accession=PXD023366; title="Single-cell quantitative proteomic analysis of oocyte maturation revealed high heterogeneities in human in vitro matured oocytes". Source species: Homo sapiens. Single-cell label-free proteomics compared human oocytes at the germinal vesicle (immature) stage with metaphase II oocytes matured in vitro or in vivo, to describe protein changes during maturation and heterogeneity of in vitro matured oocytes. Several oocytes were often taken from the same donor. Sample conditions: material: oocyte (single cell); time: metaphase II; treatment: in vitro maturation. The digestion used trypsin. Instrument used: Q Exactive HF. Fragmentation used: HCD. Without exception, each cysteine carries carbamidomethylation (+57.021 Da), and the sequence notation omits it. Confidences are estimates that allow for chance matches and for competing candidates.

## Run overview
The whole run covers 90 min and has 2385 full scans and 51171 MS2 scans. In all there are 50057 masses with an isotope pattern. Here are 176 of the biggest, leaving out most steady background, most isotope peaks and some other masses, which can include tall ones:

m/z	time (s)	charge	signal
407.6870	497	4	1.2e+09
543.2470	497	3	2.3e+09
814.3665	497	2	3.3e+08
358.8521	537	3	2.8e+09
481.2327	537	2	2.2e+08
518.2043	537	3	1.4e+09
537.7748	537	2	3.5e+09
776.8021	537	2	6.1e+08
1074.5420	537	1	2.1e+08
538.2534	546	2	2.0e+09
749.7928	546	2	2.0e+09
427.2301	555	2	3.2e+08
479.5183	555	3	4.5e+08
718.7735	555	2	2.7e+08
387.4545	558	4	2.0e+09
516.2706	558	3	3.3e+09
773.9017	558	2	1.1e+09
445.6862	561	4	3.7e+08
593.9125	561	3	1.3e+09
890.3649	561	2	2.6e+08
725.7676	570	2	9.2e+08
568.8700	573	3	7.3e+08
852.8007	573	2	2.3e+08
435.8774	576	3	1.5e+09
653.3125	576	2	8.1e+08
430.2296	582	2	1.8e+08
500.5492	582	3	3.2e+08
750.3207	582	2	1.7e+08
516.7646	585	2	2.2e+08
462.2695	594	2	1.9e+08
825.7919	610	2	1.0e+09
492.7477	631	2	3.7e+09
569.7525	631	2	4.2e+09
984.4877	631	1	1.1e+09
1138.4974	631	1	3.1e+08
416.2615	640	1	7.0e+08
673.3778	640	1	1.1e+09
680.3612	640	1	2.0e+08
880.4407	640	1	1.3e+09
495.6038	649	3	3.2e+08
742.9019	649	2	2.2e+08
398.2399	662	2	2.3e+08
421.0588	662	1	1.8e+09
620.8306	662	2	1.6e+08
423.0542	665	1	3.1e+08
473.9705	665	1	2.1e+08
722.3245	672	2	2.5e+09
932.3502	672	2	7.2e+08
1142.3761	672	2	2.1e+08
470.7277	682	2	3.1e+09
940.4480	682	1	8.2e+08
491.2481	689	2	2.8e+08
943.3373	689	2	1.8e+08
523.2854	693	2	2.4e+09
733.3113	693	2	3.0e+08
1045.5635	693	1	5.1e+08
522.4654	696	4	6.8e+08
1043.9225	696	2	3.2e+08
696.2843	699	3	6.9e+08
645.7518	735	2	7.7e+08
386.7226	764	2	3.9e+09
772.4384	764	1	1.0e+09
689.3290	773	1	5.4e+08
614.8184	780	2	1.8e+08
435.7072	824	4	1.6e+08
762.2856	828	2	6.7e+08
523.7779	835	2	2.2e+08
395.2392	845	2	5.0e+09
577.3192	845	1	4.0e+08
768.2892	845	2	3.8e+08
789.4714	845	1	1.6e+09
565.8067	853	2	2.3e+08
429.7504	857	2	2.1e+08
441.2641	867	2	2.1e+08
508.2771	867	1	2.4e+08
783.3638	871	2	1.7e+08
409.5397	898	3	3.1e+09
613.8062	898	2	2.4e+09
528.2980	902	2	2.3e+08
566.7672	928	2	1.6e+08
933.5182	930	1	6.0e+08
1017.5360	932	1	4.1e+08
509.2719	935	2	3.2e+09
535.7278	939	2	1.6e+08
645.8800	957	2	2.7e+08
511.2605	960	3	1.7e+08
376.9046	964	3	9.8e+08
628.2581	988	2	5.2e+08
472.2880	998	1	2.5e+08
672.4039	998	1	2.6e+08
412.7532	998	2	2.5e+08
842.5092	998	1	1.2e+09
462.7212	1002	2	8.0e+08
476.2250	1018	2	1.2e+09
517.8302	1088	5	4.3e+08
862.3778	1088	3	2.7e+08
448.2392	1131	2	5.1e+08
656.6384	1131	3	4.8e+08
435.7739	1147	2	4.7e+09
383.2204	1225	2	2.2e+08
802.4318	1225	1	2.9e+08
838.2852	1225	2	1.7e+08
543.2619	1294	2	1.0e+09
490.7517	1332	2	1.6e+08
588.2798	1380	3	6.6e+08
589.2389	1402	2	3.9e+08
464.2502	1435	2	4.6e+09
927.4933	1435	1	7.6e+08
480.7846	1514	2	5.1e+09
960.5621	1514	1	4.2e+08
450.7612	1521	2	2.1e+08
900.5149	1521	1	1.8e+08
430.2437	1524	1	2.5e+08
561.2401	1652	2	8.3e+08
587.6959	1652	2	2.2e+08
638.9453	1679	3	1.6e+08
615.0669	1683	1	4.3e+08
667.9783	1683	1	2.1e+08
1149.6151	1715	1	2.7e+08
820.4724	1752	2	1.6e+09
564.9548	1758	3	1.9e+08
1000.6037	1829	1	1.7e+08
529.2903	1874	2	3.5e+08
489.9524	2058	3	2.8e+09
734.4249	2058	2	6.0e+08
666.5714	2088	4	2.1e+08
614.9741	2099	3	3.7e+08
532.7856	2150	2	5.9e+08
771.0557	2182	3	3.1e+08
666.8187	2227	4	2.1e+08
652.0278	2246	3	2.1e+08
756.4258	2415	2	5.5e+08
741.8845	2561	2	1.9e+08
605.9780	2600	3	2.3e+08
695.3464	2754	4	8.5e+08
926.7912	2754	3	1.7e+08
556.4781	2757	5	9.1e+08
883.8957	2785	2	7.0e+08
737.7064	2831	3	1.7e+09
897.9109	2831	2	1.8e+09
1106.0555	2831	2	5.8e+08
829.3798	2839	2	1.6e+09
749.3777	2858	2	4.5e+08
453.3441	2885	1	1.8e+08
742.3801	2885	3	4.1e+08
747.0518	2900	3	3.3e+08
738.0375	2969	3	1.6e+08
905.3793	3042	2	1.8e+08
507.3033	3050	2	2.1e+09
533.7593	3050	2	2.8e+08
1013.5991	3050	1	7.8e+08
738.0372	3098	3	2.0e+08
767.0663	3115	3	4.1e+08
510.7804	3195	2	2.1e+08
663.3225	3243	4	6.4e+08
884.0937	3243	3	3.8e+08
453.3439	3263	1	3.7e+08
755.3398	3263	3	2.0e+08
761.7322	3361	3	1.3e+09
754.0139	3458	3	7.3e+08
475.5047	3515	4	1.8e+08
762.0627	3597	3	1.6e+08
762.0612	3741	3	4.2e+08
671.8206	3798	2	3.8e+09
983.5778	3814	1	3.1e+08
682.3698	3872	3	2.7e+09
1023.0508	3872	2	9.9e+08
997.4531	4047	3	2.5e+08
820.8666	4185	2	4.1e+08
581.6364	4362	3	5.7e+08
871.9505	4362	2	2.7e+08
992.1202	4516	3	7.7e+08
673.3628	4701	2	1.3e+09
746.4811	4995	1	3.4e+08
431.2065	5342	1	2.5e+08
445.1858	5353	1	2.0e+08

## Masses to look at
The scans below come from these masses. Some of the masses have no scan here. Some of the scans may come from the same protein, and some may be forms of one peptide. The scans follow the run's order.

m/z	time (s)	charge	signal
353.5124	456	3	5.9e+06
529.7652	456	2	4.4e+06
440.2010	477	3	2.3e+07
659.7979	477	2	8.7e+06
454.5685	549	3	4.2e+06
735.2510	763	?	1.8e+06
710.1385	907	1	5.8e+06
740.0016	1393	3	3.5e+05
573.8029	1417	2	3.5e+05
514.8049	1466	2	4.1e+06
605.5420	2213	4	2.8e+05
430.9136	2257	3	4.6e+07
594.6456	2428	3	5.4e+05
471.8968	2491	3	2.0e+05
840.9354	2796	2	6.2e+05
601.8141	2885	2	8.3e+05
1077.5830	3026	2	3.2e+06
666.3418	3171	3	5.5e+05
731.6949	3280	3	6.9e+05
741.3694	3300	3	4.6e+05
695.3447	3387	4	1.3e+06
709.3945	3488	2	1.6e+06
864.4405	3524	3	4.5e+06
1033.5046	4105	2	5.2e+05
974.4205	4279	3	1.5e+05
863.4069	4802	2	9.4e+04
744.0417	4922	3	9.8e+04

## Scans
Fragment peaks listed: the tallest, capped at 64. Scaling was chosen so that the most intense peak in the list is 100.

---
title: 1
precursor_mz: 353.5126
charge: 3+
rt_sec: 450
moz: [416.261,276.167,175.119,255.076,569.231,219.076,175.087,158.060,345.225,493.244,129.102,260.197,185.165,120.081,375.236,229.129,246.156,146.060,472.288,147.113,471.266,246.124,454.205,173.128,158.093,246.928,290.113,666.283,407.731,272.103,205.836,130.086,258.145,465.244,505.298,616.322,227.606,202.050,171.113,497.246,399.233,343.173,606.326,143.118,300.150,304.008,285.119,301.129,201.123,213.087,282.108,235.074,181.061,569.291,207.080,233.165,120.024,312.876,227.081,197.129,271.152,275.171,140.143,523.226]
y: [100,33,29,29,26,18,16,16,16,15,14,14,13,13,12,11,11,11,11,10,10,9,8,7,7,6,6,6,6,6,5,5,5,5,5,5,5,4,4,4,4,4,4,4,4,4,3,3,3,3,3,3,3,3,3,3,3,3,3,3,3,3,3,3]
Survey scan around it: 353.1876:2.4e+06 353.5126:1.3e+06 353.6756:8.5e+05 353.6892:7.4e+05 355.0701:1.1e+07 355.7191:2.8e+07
Peptide candidates:
1) EDARDPVTR | high, 99%
From: KH domain-containing protein 3 (KHDC3L, Q587J8)
Marked peaks: y1-NH3 = 158.09, y1 = 175.12, b4-H2O++ = 227.61, y2 = 276.17, b5-H2O++ = 285.12, int DAR = 343.17, y3 = 375.24, y7++ = 407.73, b4-H2O = 454.21, y8++ = 465.24, y4 = 472.29, b5-H2O = 569.23, b6-H2O = 666.28

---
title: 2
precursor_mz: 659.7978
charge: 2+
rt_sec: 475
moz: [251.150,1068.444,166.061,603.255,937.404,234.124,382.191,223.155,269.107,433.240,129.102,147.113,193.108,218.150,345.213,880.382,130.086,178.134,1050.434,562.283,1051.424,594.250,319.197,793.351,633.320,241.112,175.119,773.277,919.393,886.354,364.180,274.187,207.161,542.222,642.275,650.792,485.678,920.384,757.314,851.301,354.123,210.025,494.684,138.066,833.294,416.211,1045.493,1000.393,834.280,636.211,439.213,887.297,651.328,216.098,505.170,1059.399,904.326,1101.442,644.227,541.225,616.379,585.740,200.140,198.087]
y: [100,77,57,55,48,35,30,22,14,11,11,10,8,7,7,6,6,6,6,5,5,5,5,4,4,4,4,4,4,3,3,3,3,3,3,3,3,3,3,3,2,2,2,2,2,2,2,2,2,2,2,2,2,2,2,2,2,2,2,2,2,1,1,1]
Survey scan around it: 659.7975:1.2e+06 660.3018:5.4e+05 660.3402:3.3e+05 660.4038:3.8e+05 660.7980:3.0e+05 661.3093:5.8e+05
Peptide candidates:
1) IHMGSCAENTAK | high, 99%
From: Acetyl-CoA acetyltransferase, mitochondrial (ACAT1, P24752)
Marked peaks: y1-H2O = 129.10, y1-NH3 = 130.09, y1 = 147.11, int NT-H2O = 198.09, y2-H2O = 200.14, int NT = 216.10, y2 = 218.15, a2 = 223.16, int HM-CO = 241.11, b2 = 251.15, int HM = 269.11, y3 = 319.20, b3-H2O = 364.18, b3 = 382.19, y4-NH3 = 416.21, y4 = 433.24, b4 = 439.21, b10-H2O++ = 542.22, y5 = 562.28, y11-H2O++ = 594.25, y11++ = 603.26, y6 = 633.32, p-H2O++ = 650.79, b7 = 757.31, y7 = 793.35, y8 = 880.38, b8 = 886.35, y9-H2O = 919.39, y9-NH3 = 920.38, y9 = 937.40, b9 = 1000.39, y10-H2O = 1050.43, y10-NH3 = 1051.42, y10 = 1068.44, b10 = 1101.44

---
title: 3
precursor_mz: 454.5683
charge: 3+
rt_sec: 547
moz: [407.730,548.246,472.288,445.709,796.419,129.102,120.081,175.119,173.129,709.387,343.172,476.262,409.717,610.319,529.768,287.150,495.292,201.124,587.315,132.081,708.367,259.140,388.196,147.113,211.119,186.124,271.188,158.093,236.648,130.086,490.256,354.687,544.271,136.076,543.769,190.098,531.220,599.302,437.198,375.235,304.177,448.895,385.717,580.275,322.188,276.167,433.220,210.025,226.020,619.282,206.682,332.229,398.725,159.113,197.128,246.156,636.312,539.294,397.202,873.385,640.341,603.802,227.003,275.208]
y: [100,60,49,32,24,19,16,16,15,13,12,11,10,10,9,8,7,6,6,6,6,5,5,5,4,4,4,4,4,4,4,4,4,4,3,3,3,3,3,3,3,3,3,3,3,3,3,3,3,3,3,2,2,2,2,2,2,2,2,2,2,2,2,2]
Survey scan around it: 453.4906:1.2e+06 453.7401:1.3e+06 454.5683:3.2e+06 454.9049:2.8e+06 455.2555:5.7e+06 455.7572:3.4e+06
Against scan 1, the neutral mass is about 303.17 Da heavier. Recurring here: that scan's y1, y2, y3, y4 and y7++.
Peptide candidates:
1) FREDARDPVTR | high, 99%
From: KH domain-containing protein 3 (KHDC3L, Q587J8)
Marked peaks: F immonium = 120.08, y1-NH3 = 158.09, int VT-CO = 173.13, y1 = 175.12, int PV = 197.13, int VT = 201.12, y4++ = 236.65, y2-NH3 = 259.14, y2 = 276.17, b2-NH3 = 287.15, b2 = 304.18, int DAR = 343.17, y3 = 375.24, b6++ = 388.20, y7-H2O++ = 398.73, y7++ = 407.73, b3 = 433.22, b7-NH3++ = 437.20, b7++ = 445.71, p-NH3+++ = 448.90, y4 = 472.29, y9++ = 529.77, b4-NH3 = 531.22, b9++ = 543.77, b9++ M+1 = 544.27, b4 = 548.25, y5 = 587.32, y10-NH3++ = 599.30, b5 = 619.28, b7-NH3 = 873.39

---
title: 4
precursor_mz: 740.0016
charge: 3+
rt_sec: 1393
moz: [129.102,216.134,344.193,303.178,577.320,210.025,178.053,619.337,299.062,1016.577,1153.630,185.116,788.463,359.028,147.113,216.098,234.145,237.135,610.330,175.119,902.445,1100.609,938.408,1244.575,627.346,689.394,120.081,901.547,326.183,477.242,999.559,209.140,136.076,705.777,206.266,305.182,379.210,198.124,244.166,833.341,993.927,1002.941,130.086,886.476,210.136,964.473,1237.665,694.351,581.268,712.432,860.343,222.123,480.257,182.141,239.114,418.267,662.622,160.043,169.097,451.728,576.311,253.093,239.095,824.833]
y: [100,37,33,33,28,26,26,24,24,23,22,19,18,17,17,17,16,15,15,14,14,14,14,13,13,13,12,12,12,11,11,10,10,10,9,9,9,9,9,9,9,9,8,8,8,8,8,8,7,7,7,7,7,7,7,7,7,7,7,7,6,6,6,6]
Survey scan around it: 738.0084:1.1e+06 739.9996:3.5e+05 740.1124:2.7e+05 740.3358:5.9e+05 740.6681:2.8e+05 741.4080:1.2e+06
Peptide candidates:
1) SKQPLPSAPENNPEEELASK with an iron(III) ion in place of three protons (+52.911 Da) (unlocalised) | low, 40%
2) something unlisted | low, 60%
From: Aurora kinase A (AURKA, O14965), if the peptide is right
Marked peaks: y1-H2O = 129.10, y1-NH3 = 130.09, y1 = 147.11, b2-H2O = 198.12, b2 = 216.13, y2 = 234.15, y3 = 305.18, b3-H2O = 326.18, b3 = 344.19, y4 = 418.27, y8++ = 451.73, y8 = 902.45

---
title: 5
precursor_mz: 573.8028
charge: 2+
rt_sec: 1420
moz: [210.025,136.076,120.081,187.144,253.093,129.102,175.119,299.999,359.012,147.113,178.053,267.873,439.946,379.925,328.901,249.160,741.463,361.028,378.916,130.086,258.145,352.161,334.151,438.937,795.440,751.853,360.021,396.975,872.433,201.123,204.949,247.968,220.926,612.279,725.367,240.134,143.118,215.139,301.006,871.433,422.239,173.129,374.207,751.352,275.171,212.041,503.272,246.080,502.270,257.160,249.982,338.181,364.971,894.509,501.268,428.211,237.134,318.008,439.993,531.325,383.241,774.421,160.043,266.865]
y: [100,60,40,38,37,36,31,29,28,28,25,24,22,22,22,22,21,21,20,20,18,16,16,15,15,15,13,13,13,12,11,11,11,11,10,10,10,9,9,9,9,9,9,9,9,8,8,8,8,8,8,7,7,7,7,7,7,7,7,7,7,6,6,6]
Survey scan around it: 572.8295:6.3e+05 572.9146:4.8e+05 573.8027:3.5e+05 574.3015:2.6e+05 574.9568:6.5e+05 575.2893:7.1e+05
Peptide candidates:
1) HDVPYLFQK | high, 99%
From: N-acetylaspartylglutamate synthase A (RIMKLA, Q8IXN7)
Marked peaks: F immonium = 120.08, y1-H2O = 129.10, y1-NH3 = 130.09, Y immonium = 136.08, y1 = 147.11, b2 = 253.09, y2-H2O = 257.16, y2-NH3 = 258.15, y2 = 275.17, b3-H2O = 334.15, b3 = 352.16, int PYL = 374.21, y3 = 422.24, b5 = 612.28, b6 = 725.37, y6 = 795.44, b7 = 872.43, y7 = 894.51

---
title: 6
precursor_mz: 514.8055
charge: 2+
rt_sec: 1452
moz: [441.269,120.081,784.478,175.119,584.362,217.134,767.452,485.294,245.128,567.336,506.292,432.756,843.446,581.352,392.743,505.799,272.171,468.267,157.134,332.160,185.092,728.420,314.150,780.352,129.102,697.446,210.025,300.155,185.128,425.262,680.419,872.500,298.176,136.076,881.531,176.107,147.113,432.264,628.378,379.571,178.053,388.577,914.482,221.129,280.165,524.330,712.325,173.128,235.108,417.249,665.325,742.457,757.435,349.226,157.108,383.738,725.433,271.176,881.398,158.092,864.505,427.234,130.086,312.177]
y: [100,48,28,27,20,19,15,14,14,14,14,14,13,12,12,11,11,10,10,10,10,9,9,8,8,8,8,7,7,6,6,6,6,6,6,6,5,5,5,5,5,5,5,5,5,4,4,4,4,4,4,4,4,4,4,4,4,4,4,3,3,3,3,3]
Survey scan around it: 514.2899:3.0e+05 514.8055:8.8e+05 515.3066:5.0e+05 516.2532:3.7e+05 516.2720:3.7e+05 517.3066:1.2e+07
Peptide candidates: unassigned

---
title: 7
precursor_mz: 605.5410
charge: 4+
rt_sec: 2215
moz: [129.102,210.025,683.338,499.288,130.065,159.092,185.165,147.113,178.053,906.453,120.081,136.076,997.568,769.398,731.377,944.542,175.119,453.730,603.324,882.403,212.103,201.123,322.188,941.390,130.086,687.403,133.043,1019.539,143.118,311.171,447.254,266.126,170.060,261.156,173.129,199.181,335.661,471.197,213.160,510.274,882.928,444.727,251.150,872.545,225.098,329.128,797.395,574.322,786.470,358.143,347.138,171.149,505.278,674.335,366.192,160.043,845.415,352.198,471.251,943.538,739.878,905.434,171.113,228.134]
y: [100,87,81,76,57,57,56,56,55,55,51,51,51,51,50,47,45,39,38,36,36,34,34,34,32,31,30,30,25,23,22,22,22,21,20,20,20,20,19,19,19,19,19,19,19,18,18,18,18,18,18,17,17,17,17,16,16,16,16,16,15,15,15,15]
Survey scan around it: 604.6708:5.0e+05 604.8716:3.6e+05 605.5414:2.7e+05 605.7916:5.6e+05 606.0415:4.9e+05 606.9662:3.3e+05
Peptide candidates:
1) ITHCWQDLCSVLHTNEHLR | high, 99%
From: NACHT, LRR and PYD domains-containing protein 14 (NLRP14, Q86W24)
Marked peaks: C(cam) immonium = 133.04, W immonium = 159.09, y1 = 175.12, int CSV-H2O = 329.13, int CSV = 347.14, b3 = 352.20, y7-H2O++ = 444.73, y7++ = 453.73, b7++ = 471.20, y8++ = 510.27, y10++ = 603.32, y11-H2O++ = 674.34, y11++ = 683.34, y12++ = 739.88, y6 = 769.40, y13++ = 797.40, y7 = 906.45, b7 = 941.39, y8 = 1019.54

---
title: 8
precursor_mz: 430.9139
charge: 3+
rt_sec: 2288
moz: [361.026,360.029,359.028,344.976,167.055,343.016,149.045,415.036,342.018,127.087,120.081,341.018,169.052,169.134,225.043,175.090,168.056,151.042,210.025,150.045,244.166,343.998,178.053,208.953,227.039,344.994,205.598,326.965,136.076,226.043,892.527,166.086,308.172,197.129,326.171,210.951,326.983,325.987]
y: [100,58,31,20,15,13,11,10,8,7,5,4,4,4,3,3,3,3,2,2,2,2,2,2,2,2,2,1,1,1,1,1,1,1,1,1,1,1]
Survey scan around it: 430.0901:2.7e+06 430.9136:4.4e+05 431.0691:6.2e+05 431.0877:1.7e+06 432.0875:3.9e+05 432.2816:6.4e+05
Peptide candidates:
1) AMPVEVLGHLPK | low, 60%
2) something unlisted | low, 40%
From: KH domain-containing protein 3 (KHDC3L, Q587J8), if the peptide is right
Marked peaks: a2 = 175.09, y2 = 244.17, y8 = 892.53

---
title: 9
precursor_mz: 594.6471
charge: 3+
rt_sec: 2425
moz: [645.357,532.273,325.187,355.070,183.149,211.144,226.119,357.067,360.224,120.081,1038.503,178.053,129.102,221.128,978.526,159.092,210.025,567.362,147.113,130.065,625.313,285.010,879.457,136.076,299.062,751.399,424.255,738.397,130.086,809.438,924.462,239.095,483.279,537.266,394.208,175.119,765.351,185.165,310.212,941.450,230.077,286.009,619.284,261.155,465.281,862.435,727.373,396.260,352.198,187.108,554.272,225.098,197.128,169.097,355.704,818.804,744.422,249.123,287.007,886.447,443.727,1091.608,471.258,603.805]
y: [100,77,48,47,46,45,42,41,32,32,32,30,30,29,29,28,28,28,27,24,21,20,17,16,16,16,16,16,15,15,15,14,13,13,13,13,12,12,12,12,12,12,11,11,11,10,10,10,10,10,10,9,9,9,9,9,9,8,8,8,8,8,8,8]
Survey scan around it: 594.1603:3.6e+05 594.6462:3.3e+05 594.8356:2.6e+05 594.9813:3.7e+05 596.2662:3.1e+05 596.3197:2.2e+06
Peptide candidates:
1) LTHLCLADNVLGDGGVK | high, 99%
From: NACHT, LRR and PYD domains-containing protein 14 (NLRP14, Q86W24)
Marked peaks: y1-H2O = 129.10, y1-NH3 = 130.09, y1 = 147.11, b2-H2O = 197.13, int GDG = 230.08, b3 = 352.20, y4 = 360.22, b4 = 465.28, y6 = 532.27, b5 = 625.31, y7 = 645.36, b6 = 738.40, y8 = 744.42, b7 = 809.44, b8 = 924.46, b9 = 1038.50

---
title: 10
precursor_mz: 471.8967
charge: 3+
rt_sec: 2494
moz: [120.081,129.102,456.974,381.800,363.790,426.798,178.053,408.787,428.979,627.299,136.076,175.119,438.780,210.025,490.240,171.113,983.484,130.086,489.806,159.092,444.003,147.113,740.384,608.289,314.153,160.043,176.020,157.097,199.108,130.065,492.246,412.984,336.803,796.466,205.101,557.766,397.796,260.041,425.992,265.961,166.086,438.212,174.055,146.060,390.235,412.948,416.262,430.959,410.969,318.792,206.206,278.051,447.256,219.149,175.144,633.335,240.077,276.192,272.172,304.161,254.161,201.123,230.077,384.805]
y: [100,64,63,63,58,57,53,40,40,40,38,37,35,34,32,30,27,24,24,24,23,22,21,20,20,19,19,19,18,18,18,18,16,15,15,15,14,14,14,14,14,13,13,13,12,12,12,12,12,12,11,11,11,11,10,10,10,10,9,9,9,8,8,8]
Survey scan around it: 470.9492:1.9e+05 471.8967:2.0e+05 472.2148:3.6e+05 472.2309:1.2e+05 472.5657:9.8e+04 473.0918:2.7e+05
Peptide candidates:
1) TPTMGWLHWER | high, 99%
From: Alpha-galactosidase A (GLA, P06280)
Marked peaks: W immonium = 159.09, a2 = 171.11, y1 = 175.12, b2 = 199.11, y2 = 304.16, y4++ = 314.15, y10+++ = 438.21, y3 = 490.24, y7++ = 492.25, y8++ = 557.77, y9++ = 608.29, y4 = 627.30, y5 = 740.38, y7 = 983.48

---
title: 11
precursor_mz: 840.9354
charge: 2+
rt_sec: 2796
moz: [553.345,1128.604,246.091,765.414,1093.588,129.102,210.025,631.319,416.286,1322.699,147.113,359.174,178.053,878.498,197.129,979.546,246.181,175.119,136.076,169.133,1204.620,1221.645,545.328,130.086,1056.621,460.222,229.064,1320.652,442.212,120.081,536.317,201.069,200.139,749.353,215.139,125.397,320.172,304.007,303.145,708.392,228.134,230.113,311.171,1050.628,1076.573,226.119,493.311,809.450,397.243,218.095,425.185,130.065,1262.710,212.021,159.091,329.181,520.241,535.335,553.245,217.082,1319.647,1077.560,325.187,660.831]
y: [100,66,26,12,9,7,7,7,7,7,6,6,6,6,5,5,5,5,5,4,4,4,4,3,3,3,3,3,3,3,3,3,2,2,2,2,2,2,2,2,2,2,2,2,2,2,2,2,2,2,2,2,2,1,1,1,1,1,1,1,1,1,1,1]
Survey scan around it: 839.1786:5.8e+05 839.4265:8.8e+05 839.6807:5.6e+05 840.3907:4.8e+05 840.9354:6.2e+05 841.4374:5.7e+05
Peptide candidates:
1) MNLTQNTLGYEGIVK | high, 99%
From: NACHT, LRR and PYD domains-containing protein 14 (NLRP14, Q86W24)
Marked peaks: y1-H2O = 129.10, y1-NH3 = 130.09, Y immonium = 136.08, y1 = 147.11, a2 = 218.10, b2-NH3 = 229.06, b2 = 246.09, y2 = 246.18, int NLT-H2O = 311.17, int NLT = 329.18, b3 = 359.17, y4 = 416.29, b4-H2O = 442.21, b4 = 460.22, y5 = 545.33, y6 = 708.39, y7 = 765.41, y8 = 878.50, y9 = 979.55, y10 = 1093.59, y11-NH3 = 1204.62, y11 = 1221.65, y12 = 1322.70

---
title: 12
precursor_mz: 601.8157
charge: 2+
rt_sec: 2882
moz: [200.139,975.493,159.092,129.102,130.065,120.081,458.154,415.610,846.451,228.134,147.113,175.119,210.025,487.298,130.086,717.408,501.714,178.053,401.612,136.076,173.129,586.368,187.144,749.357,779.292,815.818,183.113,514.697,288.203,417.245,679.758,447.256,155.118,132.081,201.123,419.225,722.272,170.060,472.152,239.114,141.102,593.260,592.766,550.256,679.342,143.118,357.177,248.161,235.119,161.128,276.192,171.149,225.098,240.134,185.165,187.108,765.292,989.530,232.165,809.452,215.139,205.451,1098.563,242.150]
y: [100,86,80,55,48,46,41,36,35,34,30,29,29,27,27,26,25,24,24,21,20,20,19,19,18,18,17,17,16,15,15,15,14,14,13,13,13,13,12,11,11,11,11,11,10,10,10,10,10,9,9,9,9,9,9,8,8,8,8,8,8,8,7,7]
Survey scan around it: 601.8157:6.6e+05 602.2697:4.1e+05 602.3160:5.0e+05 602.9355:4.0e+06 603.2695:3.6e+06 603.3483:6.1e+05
Peptide candidates:
1) NIEEMVAQLR | high, 99%
From: Interleukin-17B (IL17B, Q9UHF5)
Marked peaks: y1 = 175.12, a2 = 200.14, b2 = 228.13, y2 = 288.20, b3 = 357.18, y4 = 487.30, y5 = 586.37, y6 = 717.41, y7 = 846.45, y8 = 975.49

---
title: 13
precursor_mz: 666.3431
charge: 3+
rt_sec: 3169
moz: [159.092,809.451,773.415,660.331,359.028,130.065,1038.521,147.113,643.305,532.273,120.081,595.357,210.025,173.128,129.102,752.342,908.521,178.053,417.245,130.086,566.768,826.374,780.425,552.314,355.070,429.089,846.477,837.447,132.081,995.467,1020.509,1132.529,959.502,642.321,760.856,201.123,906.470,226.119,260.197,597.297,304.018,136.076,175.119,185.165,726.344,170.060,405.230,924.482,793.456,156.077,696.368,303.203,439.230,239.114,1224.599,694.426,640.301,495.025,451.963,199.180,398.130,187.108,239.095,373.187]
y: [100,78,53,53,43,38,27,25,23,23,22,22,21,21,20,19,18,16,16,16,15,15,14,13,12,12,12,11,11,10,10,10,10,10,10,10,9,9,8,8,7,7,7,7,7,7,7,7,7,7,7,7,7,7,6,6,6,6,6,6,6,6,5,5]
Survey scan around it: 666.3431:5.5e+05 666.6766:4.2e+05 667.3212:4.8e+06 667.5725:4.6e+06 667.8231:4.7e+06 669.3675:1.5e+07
Peptide candidates:
1) SLTHLDLGSNWLQDNGVK | high, 99%
From: NACHT, LRR and PYD domains-containing protein 14 (NLRP14, Q86W24)
Marked peaks: y1-H2O = 129.10, y1-NH3 = 130.09, y1 = 147.11, W immonium = 159.09, a2 = 173.13, b2 = 201.12, int TH = 239.11, y3 = 303.20, y4 = 417.25, b4 = 439.23, y5 = 532.27, b5 = 552.31, y6-H2O = 642.32, y6-NH3 = 643.31, y6 = 660.33, y7 = 773.42, b7 = 780.43, b8 = 837.45, b9-H2O = 906.47, b9 = 924.48, y8 = 959.50, b10-H2O = 1020.51, b10 = 1038.52, b11 = 1224.60
Another precursor seems to contribute: LVRPEVDVM(+15.99)CTAFHDNEETFLK [z=4] - y2 = 260.20, b5 = 595.36, b6 = 694.43, b7 = 809.45, b8 = 908.52, y8 = 995.47, y9 = 1132.53

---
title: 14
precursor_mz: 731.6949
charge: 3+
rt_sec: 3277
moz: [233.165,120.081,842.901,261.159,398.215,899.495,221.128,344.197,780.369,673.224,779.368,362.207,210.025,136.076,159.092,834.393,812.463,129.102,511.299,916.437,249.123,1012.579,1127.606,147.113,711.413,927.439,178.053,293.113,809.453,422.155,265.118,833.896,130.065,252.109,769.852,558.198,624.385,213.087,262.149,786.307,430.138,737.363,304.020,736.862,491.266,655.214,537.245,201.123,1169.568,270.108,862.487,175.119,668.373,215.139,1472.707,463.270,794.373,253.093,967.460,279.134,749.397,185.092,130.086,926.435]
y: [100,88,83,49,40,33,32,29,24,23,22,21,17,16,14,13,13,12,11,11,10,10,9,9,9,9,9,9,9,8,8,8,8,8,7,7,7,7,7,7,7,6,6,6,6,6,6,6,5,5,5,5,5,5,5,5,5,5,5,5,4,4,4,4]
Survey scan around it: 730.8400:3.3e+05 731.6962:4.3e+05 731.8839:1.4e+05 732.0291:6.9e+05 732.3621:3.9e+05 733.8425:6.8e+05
Peptide candidates:
1) FITFPDGCQDISTSLIHNK | high, 99%
From: NACHT, LRR and PYD domains-containing protein 14 (NLRP14, Q86W24)
Marked peaks: F immonium = 120.08, y1-H2O = 129.10, y1-NH3 = 130.09, y1 = 147.11, int PD-CO = 185.09, int IS = 201.12, int PD = 213.09, int IT = 215.14, int TF-CO = 221.13, a2 = 233.17, int TF = 249.12, int HN = 252.11, b2 = 261.16, int PDG = 270.11, b3-H2O = 344.20, b3 = 362.21, y3 = 398.22, int PDGC = 430.14, b4-H2O = 491.27, y4 = 511.30, int PDGCQ = 558.20, y5 = 624.39, int PDGCQD = 673.22, y6 = 711.41, y13++ = 736.86, y13++ M+1 = 737.36, y14++ = 794.37, y7 = 812.46, y15-H2O++ = 833.90, y15-NH3++ = 834.39, y15++ = 842.90, y8 = 899.50, y16++ = 916.44, y9 = 1012.58, y10 = 1127.61, y13 = 1472.71

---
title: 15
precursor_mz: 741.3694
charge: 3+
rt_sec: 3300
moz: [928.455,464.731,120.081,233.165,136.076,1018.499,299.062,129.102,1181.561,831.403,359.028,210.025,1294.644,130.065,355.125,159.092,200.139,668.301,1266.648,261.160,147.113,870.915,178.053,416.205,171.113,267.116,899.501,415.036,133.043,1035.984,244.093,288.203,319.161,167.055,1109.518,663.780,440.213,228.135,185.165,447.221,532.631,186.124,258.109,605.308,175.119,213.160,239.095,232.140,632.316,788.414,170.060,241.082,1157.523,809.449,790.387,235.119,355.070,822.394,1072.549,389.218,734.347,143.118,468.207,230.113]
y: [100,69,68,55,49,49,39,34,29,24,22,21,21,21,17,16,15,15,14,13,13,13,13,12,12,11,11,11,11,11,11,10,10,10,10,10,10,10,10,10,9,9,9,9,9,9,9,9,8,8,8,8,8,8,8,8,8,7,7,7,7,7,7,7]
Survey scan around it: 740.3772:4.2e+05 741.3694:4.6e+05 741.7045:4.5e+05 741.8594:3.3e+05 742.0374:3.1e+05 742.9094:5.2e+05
Peptide candidates:
1) RTTLCGTLDYLPPEMIEGR | high, 99%
From: Aurora kinase A (AURKA, O14965)
Marked peaks: C(cam) immonium = 133.04, Y immonium = 136.08, y1 = 175.12, b4-NH3++ = 228.14, y2 = 232.14, y7++ = 416.21, y8++ = 464.73, y5 = 605.31, b5 = 632.32, y6 = 734.35, b7 = 790.39, y7 = 831.40, y8 = 928.46, b9 = 1018.50, b10 = 1181.56, a11 = 1266.65, b11 = 1294.64

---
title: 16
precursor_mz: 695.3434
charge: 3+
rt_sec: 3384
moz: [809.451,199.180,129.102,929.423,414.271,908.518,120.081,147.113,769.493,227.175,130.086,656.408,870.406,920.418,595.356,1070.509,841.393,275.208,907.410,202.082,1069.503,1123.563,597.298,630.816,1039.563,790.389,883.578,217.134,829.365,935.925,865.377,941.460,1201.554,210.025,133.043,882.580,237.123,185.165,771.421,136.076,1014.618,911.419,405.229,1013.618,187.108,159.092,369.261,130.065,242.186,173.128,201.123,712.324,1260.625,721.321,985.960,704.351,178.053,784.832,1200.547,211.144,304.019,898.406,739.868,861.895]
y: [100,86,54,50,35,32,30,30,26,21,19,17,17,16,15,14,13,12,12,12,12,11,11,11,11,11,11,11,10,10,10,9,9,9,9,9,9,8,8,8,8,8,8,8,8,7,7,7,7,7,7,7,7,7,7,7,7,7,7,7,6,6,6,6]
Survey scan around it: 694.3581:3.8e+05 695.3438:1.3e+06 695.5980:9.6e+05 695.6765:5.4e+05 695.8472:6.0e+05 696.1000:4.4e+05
Peptide candidates:
1) LISLTDENALSGNEELTVK with a potassium ion in place of a proton (+37.956 Da); the site is not settled | very low, 35%
2) something unlisted | medium, 65%
From: Endoplasmin (HSP90B1, P14625), if the peptide is right
Marked peaks: y1-H2O = 129.10, y1-NH3 = 130.09, y1 = 147.11, a2 = 199.18, b2 = 227.18, y13-H2O++ = 712.32, y13++ = 721.32, y15++ = 829.37, y17-H2O++ = 920.42, y17++ = 929.42, y18++ = 985.96

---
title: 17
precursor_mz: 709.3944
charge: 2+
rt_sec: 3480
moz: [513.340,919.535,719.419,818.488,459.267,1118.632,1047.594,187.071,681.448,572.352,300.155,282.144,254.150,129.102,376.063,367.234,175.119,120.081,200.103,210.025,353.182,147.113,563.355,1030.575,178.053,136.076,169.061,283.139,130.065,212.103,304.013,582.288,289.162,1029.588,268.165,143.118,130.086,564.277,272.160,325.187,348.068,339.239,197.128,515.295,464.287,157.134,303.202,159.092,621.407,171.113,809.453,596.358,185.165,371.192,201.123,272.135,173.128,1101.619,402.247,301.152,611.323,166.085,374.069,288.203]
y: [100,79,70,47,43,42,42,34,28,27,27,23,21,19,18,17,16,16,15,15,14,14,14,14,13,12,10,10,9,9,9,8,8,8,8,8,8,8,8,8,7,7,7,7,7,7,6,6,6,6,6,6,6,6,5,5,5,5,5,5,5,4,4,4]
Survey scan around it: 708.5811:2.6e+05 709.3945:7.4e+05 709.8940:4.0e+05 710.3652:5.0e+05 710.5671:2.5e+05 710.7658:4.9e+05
Peptide candidates:
1) EGIAQTVFLGLNR | high, 99%
From: Glutathione synthetase (GSS, P48637)
Marked peaks: F immonium = 120.08, int GI-CO = 143.12, b2-H2O = 169.06, int GI = 171.11, int TV-CO = 173.13, y1 = 175.12, b2 = 187.07, int AQ = 200.10, int TV = 201.12, y2-NH3 = 272.14, a3 = 272.16, b3-H2O = 282.14, int AQT-H2O = 283.14, y2 = 289.16, b3 = 300.16, int AQT = 301.15, b4-H2O = 353.18, b4 = 371.19, y3 = 402.25, y4 = 459.27, y9-H2O++ = 515.30, y5 = 572.35, b6-H2O = 582.29, y6 = 719.42, y7 = 818.49, y8 = 919.54, y9-H2O = 1029.59, y9-NH3 = 1030.58, y9 = 1047.59, y10 = 1118.63

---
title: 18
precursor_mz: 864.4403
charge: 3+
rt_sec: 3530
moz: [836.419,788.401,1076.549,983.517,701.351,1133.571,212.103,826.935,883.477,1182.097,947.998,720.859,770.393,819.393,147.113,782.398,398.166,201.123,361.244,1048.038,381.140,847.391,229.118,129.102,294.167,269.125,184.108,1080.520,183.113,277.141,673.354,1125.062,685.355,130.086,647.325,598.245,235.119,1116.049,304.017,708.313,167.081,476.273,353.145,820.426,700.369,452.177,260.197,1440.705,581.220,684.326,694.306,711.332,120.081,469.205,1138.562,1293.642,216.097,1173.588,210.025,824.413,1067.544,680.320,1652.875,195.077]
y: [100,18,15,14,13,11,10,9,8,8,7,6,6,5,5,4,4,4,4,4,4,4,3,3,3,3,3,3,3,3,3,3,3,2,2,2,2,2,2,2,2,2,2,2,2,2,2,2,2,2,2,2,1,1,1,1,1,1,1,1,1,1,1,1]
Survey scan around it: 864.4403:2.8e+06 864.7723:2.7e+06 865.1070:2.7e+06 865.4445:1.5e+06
Peptide candidates:
1) LDPNGEAEILVFGRPSYQEDTIK | high, 99%
From: KH domain-containing protein 3 (KHDC3L, Q587J8)
Marked peaks: F immonium = 120.08, y1-H2O = 129.10, y1-NH3 = 130.09, y1 = 147.11, a2 = 201.12, b2 = 229.12, y2 = 260.20, int PNG = 269.13, y3 = 361.24, int PNGE = 398.17, int PNGEA = 469.21, y4 = 476.27, int PNGEAE = 598.25, y11++ = 647.33, y12++ = 720.86, y13++ = 770.39, y21+++ = 788.40, y14++ = 826.94, y15++ = 883.48, y16++ = 948.00, y17++ = 983.52, y18++ = 1048.04, y19-H2O++ = 1067.54, y19++ = 1076.55, y9 = 1080.52, y20-NH3++ = 1125.06, y20++ = 1133.57, y21-NH3++ = 1173.59, y21++ = 1182.10, y11 = 1293.64, y12 = 1440.71, y14 = 1652.88

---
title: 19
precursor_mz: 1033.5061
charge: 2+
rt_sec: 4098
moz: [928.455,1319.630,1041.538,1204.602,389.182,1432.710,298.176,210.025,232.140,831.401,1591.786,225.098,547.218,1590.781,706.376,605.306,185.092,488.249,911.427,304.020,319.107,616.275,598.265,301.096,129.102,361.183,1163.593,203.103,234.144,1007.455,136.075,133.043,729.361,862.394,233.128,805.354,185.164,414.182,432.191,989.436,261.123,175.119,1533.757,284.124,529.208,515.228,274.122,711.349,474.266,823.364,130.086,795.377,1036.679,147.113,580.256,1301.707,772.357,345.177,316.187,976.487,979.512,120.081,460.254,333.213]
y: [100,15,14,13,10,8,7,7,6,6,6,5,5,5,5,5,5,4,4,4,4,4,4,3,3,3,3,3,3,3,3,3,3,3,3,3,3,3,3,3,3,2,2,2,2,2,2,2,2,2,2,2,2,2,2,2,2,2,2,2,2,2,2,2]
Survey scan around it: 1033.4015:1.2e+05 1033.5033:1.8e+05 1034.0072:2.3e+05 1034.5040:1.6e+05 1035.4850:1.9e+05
Compared with scan 15, the neutral mass is about 156.09 Da lighter. Shared peaks include scan 15's y1, y2, y5, y7 and y8. Shifted by that mass: scan 15's b9 to 862.39 (b8 here).
Peptide candidates:
1) TTLCGTLDYLPPEMIEGR | high, 99%
From: Aurora kinase A (AURKA, O14965)
Marked peaks: C(cam) immonium = 133.04, Y immonium = 136.08, y1 = 175.12, b2-H2O = 185.09, b2 = 203.10, y2 = 232.14, int LC = 274.12, b3-H2O = 298.18, int CGT-H2O = 301.10, b3 = 316.19, int CGT = 319.11, y3 = 361.18, int TLCG = 432.19, y4 = 474.27, b5-H2O = 515.23, y5 = 605.31, b6-H2O = 616.28, b7-H2O = 729.36, y7 = 831.40, b8 = 862.39, y8-NH3 = 911.43, y8 = 928.46, b9-H2O = 1007.46, y9 = 1041.54, y10 = 1204.60, y11 = 1319.63, y12 = 1432.71, y13 = 1533.76, y14 = 1590.78, y14 M+1 = 1591.79

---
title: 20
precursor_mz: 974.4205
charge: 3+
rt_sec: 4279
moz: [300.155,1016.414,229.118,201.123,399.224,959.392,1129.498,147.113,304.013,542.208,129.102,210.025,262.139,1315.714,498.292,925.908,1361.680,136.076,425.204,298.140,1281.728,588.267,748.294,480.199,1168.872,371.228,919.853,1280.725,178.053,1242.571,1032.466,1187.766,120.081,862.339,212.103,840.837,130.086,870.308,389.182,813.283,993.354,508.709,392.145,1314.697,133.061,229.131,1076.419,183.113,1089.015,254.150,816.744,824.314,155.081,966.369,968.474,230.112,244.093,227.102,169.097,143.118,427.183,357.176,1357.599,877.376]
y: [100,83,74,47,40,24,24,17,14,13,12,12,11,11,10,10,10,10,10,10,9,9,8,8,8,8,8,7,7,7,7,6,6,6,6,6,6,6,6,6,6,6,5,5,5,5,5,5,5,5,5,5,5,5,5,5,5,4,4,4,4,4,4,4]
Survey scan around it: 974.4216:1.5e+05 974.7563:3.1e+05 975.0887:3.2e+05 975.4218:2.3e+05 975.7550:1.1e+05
Peptide candidates:
1) DLAVVTQSAEAPAEEDLLGPNCYYDK + an iron(III) ion in place of three protons (+52.911 Da) (site open) | fairly high, 90%
From: Protein LSM14 homolog B (LSM14B, Q9BX40)
Marked peaks: y1-H2O = 129.10, y1-NH3 = 130.09, Y immonium = 136.08, y1 = 147.11, int GP = 155.08, int AP = 169.10, a2 = 201.12, int PN = 212.10, b2 = 229.12, int TQ = 230.11, y2 = 262.14, int EAP = 298.14, b3 = 300.16, a4 = 371.23, b4 = 399.22, y3 = 425.20, y7++ = 480.20, b5 = 498.29, y8++ = 508.71, y4 = 588.27, y5 = 748.29, int PNCYYD = 813.28, y6 = 862.34, y7 = 959.39, y8 = 1016.41, y9 = 1129.50, y10 = 1242.57, y11 = 1357.60

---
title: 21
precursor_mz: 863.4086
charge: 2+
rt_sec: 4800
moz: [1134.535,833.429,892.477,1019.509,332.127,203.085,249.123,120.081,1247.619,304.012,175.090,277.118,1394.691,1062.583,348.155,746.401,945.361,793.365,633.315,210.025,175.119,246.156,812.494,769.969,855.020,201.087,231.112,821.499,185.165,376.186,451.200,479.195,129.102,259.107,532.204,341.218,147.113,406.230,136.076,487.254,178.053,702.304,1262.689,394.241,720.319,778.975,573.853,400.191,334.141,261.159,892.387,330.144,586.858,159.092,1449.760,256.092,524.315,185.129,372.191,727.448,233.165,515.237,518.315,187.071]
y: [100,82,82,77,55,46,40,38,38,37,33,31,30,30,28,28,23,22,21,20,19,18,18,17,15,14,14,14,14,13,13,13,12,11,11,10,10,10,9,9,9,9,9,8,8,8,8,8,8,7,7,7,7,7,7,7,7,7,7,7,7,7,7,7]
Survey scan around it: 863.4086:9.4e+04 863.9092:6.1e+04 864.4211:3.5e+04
Peptide candidates:
1) MAEFLDWSLCNLAR | high, 99%
From: Tubulin-specific chaperone D (TBCD, Q9BTW9)
Marked peaks: F immonium = 120.08, W immonium = 159.09, a2 = 175.09, y1 = 175.12, int LA = 185.13, int AE = 201.09, b2 = 203.09, int FL-CO = 233.17, y2 = 246.16, int EF-CO = 249.12, int EF-H2O = 259.11, int FL = 261.16, int EF = 277.12, int AEF-H2O = 330.14, b3 = 332.13, int AEF = 348.16, int FLD = 376.19, a4 = 451.20, b4 = 479.20, y5 = 633.32, y6 = 746.40, y7 = 833.43, y8 = 1019.51, y9 = 1134.54, y10 = 1247.62, y11 = 1394.69

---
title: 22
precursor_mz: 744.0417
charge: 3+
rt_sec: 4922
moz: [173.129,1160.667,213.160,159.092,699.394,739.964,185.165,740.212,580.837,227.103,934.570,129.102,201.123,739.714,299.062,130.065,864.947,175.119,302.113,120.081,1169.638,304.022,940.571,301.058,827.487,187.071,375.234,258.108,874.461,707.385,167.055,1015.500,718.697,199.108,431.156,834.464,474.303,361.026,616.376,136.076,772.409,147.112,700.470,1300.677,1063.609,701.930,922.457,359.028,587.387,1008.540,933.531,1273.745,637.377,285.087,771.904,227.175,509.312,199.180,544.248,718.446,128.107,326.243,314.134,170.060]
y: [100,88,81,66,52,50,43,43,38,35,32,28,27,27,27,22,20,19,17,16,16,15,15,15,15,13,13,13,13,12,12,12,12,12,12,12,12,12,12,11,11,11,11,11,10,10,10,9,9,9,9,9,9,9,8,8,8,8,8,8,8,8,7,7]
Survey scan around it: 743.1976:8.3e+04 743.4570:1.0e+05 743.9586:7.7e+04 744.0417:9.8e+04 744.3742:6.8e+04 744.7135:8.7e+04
Peptide candidates:
1) TVWDWELMNDIKPIWQR | high, 99%
From: Endoplasmin (HSP90B1, P14625)
Marked peaks: W immonium = 159.09, a2 = 173.13, y1 = 175.12, b2 = 201.12, int DWE = 431.16, y5 = 699.39, y11++ = 707.39, y12++ = 771.90, y12++ M+1 = 772.41, y6 = 827.49, y13++ = 864.95, y14++ = 922.46, y7 = 940.57, y15++ = 1015.50, y9 = 1169.64, y10 = 1300.68

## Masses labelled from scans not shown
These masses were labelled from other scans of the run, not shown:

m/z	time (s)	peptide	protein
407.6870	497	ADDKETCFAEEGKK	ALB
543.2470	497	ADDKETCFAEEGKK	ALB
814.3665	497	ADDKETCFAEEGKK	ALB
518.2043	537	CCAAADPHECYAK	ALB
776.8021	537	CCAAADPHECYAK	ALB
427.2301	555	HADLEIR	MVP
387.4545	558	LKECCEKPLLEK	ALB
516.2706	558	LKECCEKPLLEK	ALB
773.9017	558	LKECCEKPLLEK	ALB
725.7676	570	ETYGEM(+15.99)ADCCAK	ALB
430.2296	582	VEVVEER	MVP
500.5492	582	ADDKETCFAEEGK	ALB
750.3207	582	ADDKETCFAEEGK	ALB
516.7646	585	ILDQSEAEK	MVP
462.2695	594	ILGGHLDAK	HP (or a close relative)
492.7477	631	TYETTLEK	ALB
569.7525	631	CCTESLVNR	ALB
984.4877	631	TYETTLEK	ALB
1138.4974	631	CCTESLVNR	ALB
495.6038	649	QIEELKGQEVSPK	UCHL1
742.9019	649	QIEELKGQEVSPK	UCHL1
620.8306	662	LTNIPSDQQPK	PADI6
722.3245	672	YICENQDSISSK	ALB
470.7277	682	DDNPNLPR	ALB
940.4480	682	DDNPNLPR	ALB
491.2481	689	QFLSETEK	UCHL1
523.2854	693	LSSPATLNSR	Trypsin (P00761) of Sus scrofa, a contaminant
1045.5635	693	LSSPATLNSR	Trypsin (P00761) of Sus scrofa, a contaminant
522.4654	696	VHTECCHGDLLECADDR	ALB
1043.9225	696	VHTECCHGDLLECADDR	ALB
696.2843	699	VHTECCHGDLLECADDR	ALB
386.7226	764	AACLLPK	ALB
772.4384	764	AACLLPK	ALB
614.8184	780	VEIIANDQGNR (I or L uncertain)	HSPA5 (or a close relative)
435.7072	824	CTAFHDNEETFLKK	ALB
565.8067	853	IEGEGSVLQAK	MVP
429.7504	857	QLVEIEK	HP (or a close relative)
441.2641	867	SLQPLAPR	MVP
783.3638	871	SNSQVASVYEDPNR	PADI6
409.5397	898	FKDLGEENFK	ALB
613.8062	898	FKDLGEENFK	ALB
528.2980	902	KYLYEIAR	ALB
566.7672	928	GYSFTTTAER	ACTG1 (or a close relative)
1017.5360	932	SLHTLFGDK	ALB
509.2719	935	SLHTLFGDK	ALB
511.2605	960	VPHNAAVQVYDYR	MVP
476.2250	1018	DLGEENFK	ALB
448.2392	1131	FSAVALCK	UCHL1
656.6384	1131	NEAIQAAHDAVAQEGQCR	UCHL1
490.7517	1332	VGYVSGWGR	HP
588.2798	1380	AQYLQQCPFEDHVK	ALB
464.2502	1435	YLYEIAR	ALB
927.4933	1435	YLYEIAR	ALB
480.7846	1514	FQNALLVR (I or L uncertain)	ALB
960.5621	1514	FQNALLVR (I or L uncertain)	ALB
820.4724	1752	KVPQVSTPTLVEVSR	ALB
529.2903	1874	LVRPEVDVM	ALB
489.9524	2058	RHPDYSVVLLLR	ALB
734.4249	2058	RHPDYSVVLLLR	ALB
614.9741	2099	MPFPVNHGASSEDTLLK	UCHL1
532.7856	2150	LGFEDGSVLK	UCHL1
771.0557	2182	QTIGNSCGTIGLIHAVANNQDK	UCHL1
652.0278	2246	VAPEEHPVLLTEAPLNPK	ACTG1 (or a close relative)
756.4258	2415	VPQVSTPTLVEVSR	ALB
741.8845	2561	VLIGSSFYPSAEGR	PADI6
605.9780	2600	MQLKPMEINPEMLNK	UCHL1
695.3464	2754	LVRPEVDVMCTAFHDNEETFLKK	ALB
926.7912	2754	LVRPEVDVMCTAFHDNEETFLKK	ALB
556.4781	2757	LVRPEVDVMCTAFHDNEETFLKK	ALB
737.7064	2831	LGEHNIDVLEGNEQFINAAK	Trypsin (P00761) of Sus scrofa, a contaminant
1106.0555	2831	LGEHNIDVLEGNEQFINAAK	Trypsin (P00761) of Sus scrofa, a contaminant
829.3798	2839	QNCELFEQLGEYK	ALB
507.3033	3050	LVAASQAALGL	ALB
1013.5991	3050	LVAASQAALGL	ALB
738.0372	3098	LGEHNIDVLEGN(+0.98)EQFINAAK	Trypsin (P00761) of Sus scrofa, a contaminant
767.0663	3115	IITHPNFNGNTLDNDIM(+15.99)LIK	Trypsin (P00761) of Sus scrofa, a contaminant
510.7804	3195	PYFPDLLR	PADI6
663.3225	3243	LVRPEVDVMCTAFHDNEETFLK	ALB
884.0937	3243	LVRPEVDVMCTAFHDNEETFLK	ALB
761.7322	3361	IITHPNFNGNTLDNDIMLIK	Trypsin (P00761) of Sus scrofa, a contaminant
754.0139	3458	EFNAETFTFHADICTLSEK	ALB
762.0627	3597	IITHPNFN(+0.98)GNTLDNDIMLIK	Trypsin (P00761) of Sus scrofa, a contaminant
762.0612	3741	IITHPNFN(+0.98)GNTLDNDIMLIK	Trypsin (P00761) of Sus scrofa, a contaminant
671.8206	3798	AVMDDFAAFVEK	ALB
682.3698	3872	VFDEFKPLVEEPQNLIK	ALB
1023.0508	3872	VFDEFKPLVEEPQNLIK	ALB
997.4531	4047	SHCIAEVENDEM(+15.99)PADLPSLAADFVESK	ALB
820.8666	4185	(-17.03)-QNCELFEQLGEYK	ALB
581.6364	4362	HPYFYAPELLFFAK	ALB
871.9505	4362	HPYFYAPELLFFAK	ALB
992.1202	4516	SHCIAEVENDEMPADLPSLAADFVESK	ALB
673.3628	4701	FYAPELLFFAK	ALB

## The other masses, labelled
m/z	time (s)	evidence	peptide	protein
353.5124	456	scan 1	EDARDPVTR	KHDC3L
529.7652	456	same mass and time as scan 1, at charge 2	EDARDPVTR	KHDC3L
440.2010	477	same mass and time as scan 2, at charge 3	IHMGSCAENTAK	ACAT1
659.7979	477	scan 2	IHMGSCAENTAK	ACAT1
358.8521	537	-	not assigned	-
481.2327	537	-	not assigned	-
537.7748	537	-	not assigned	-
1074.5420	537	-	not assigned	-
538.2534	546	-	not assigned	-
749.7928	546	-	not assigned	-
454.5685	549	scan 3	FREDARDPVTR	KHDC3L
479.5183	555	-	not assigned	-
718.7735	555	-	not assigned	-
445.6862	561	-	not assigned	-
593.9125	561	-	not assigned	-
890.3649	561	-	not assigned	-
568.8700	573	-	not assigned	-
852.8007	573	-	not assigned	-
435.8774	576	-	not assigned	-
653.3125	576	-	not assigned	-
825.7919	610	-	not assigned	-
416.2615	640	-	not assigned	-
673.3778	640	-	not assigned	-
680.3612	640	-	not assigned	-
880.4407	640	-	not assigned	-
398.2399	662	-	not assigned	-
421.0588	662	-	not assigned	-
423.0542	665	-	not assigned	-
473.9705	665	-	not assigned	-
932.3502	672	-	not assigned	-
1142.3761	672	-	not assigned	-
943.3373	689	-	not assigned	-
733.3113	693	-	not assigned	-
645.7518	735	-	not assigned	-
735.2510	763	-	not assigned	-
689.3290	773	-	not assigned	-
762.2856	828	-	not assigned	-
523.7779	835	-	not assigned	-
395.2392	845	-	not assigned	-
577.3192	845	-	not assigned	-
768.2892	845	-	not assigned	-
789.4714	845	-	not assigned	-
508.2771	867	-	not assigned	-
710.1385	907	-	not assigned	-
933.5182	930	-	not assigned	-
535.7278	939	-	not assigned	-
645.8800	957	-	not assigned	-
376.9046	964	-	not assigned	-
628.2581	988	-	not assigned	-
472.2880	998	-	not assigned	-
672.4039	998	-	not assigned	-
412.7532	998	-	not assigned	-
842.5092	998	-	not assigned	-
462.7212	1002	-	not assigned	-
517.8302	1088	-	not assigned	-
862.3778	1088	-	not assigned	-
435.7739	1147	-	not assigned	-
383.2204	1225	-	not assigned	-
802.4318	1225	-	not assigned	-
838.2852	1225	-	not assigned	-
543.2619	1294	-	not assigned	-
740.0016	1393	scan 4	SKQPLPSAPENNPEEELASK with an iron(III) ion in place of three protons (+52.911 Da); the site is not settled (only a guess)	AURKA, if the peptide is right
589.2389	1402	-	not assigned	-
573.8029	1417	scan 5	HDVPYLFQK	RIMKLA
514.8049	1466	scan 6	not assigned	-
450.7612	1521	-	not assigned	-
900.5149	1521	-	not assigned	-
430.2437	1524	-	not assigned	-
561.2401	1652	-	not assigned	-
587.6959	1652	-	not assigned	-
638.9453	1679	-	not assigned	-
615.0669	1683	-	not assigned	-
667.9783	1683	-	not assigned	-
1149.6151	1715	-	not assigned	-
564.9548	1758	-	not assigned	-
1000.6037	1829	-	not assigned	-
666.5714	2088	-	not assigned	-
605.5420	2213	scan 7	ITHCWQDLCSVLHTNEHLR	NLRP14
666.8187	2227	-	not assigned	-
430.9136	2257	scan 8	AMPVEVLGHLPK (uncertain)	KHDC3L, if the peptide is right
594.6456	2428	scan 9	LTHLCLADNVLGDGGVK	NLRP14
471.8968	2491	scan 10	TPTMGWLHWER	GLA
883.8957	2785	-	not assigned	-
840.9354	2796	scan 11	MNLTQNTLGYEGIVK	NLRP14
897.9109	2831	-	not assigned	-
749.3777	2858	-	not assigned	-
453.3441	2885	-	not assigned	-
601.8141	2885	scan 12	NIEEMVAQLR	IL17B
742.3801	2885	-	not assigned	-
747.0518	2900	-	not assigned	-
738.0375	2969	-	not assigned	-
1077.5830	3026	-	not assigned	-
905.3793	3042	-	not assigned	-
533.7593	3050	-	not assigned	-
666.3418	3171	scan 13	SLTHLDLGSNWLQDNGVK	NLRP14
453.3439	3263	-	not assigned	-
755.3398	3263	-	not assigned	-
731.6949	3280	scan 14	FITFPDGCQDISTSLIHNK	NLRP14
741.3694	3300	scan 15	RTTLCGTLDYLPPEMIEGR	AURKA
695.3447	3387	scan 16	LISLTDENALSGNEELTVK with a potassium ion in place of a proton (+37.956 Da); the site is not settled (only a guess)	HSP90B1, if the peptide is right
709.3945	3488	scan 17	EGIAQTVFLGLNR	GSS
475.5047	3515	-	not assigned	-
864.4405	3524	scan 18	LDPNGEAEILVFGRPSYQEDTIK	KHDC3L
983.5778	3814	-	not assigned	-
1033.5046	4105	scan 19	TTLCGTLDYLPPEMIEGR	AURKA
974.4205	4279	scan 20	DLAVVTQSAEAPAEEDLLGPNCYYDK and an iron(III) ion in place of three protons (+52.911 Da), position not fixed by the fragments	LSM14B
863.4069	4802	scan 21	MAEFLDWSLCNLAR	TBCD
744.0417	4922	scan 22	TVWDWELMNDIKPIWQR	HSP90B1
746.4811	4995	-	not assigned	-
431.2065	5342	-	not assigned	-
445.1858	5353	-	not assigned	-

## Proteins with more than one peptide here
- Scans 1, 3 and 18: 3 peptides of KH domain-containing protein 3 (KHDC3L, Q587J8). These scans cover residues 79-101 and 206-216 of its 217 residues. Scan 8 may belong here too.
- Scans 7, 9, 11, 13 and 14: 5 peptides of NACHT, LRR and PYD domains-containing protein 14 (NLRP14, Q86W24). These scans cover residues 658-676, 711-729, 845-861, 901-918 and 1019-1033 of its 1093 residues.
- Scans 15 and 19: 2 peptides of Aurora kinase A (AURKA, O14965). These scans cover residues 286-304 of its 403 residues. Scan 4 may belong here too.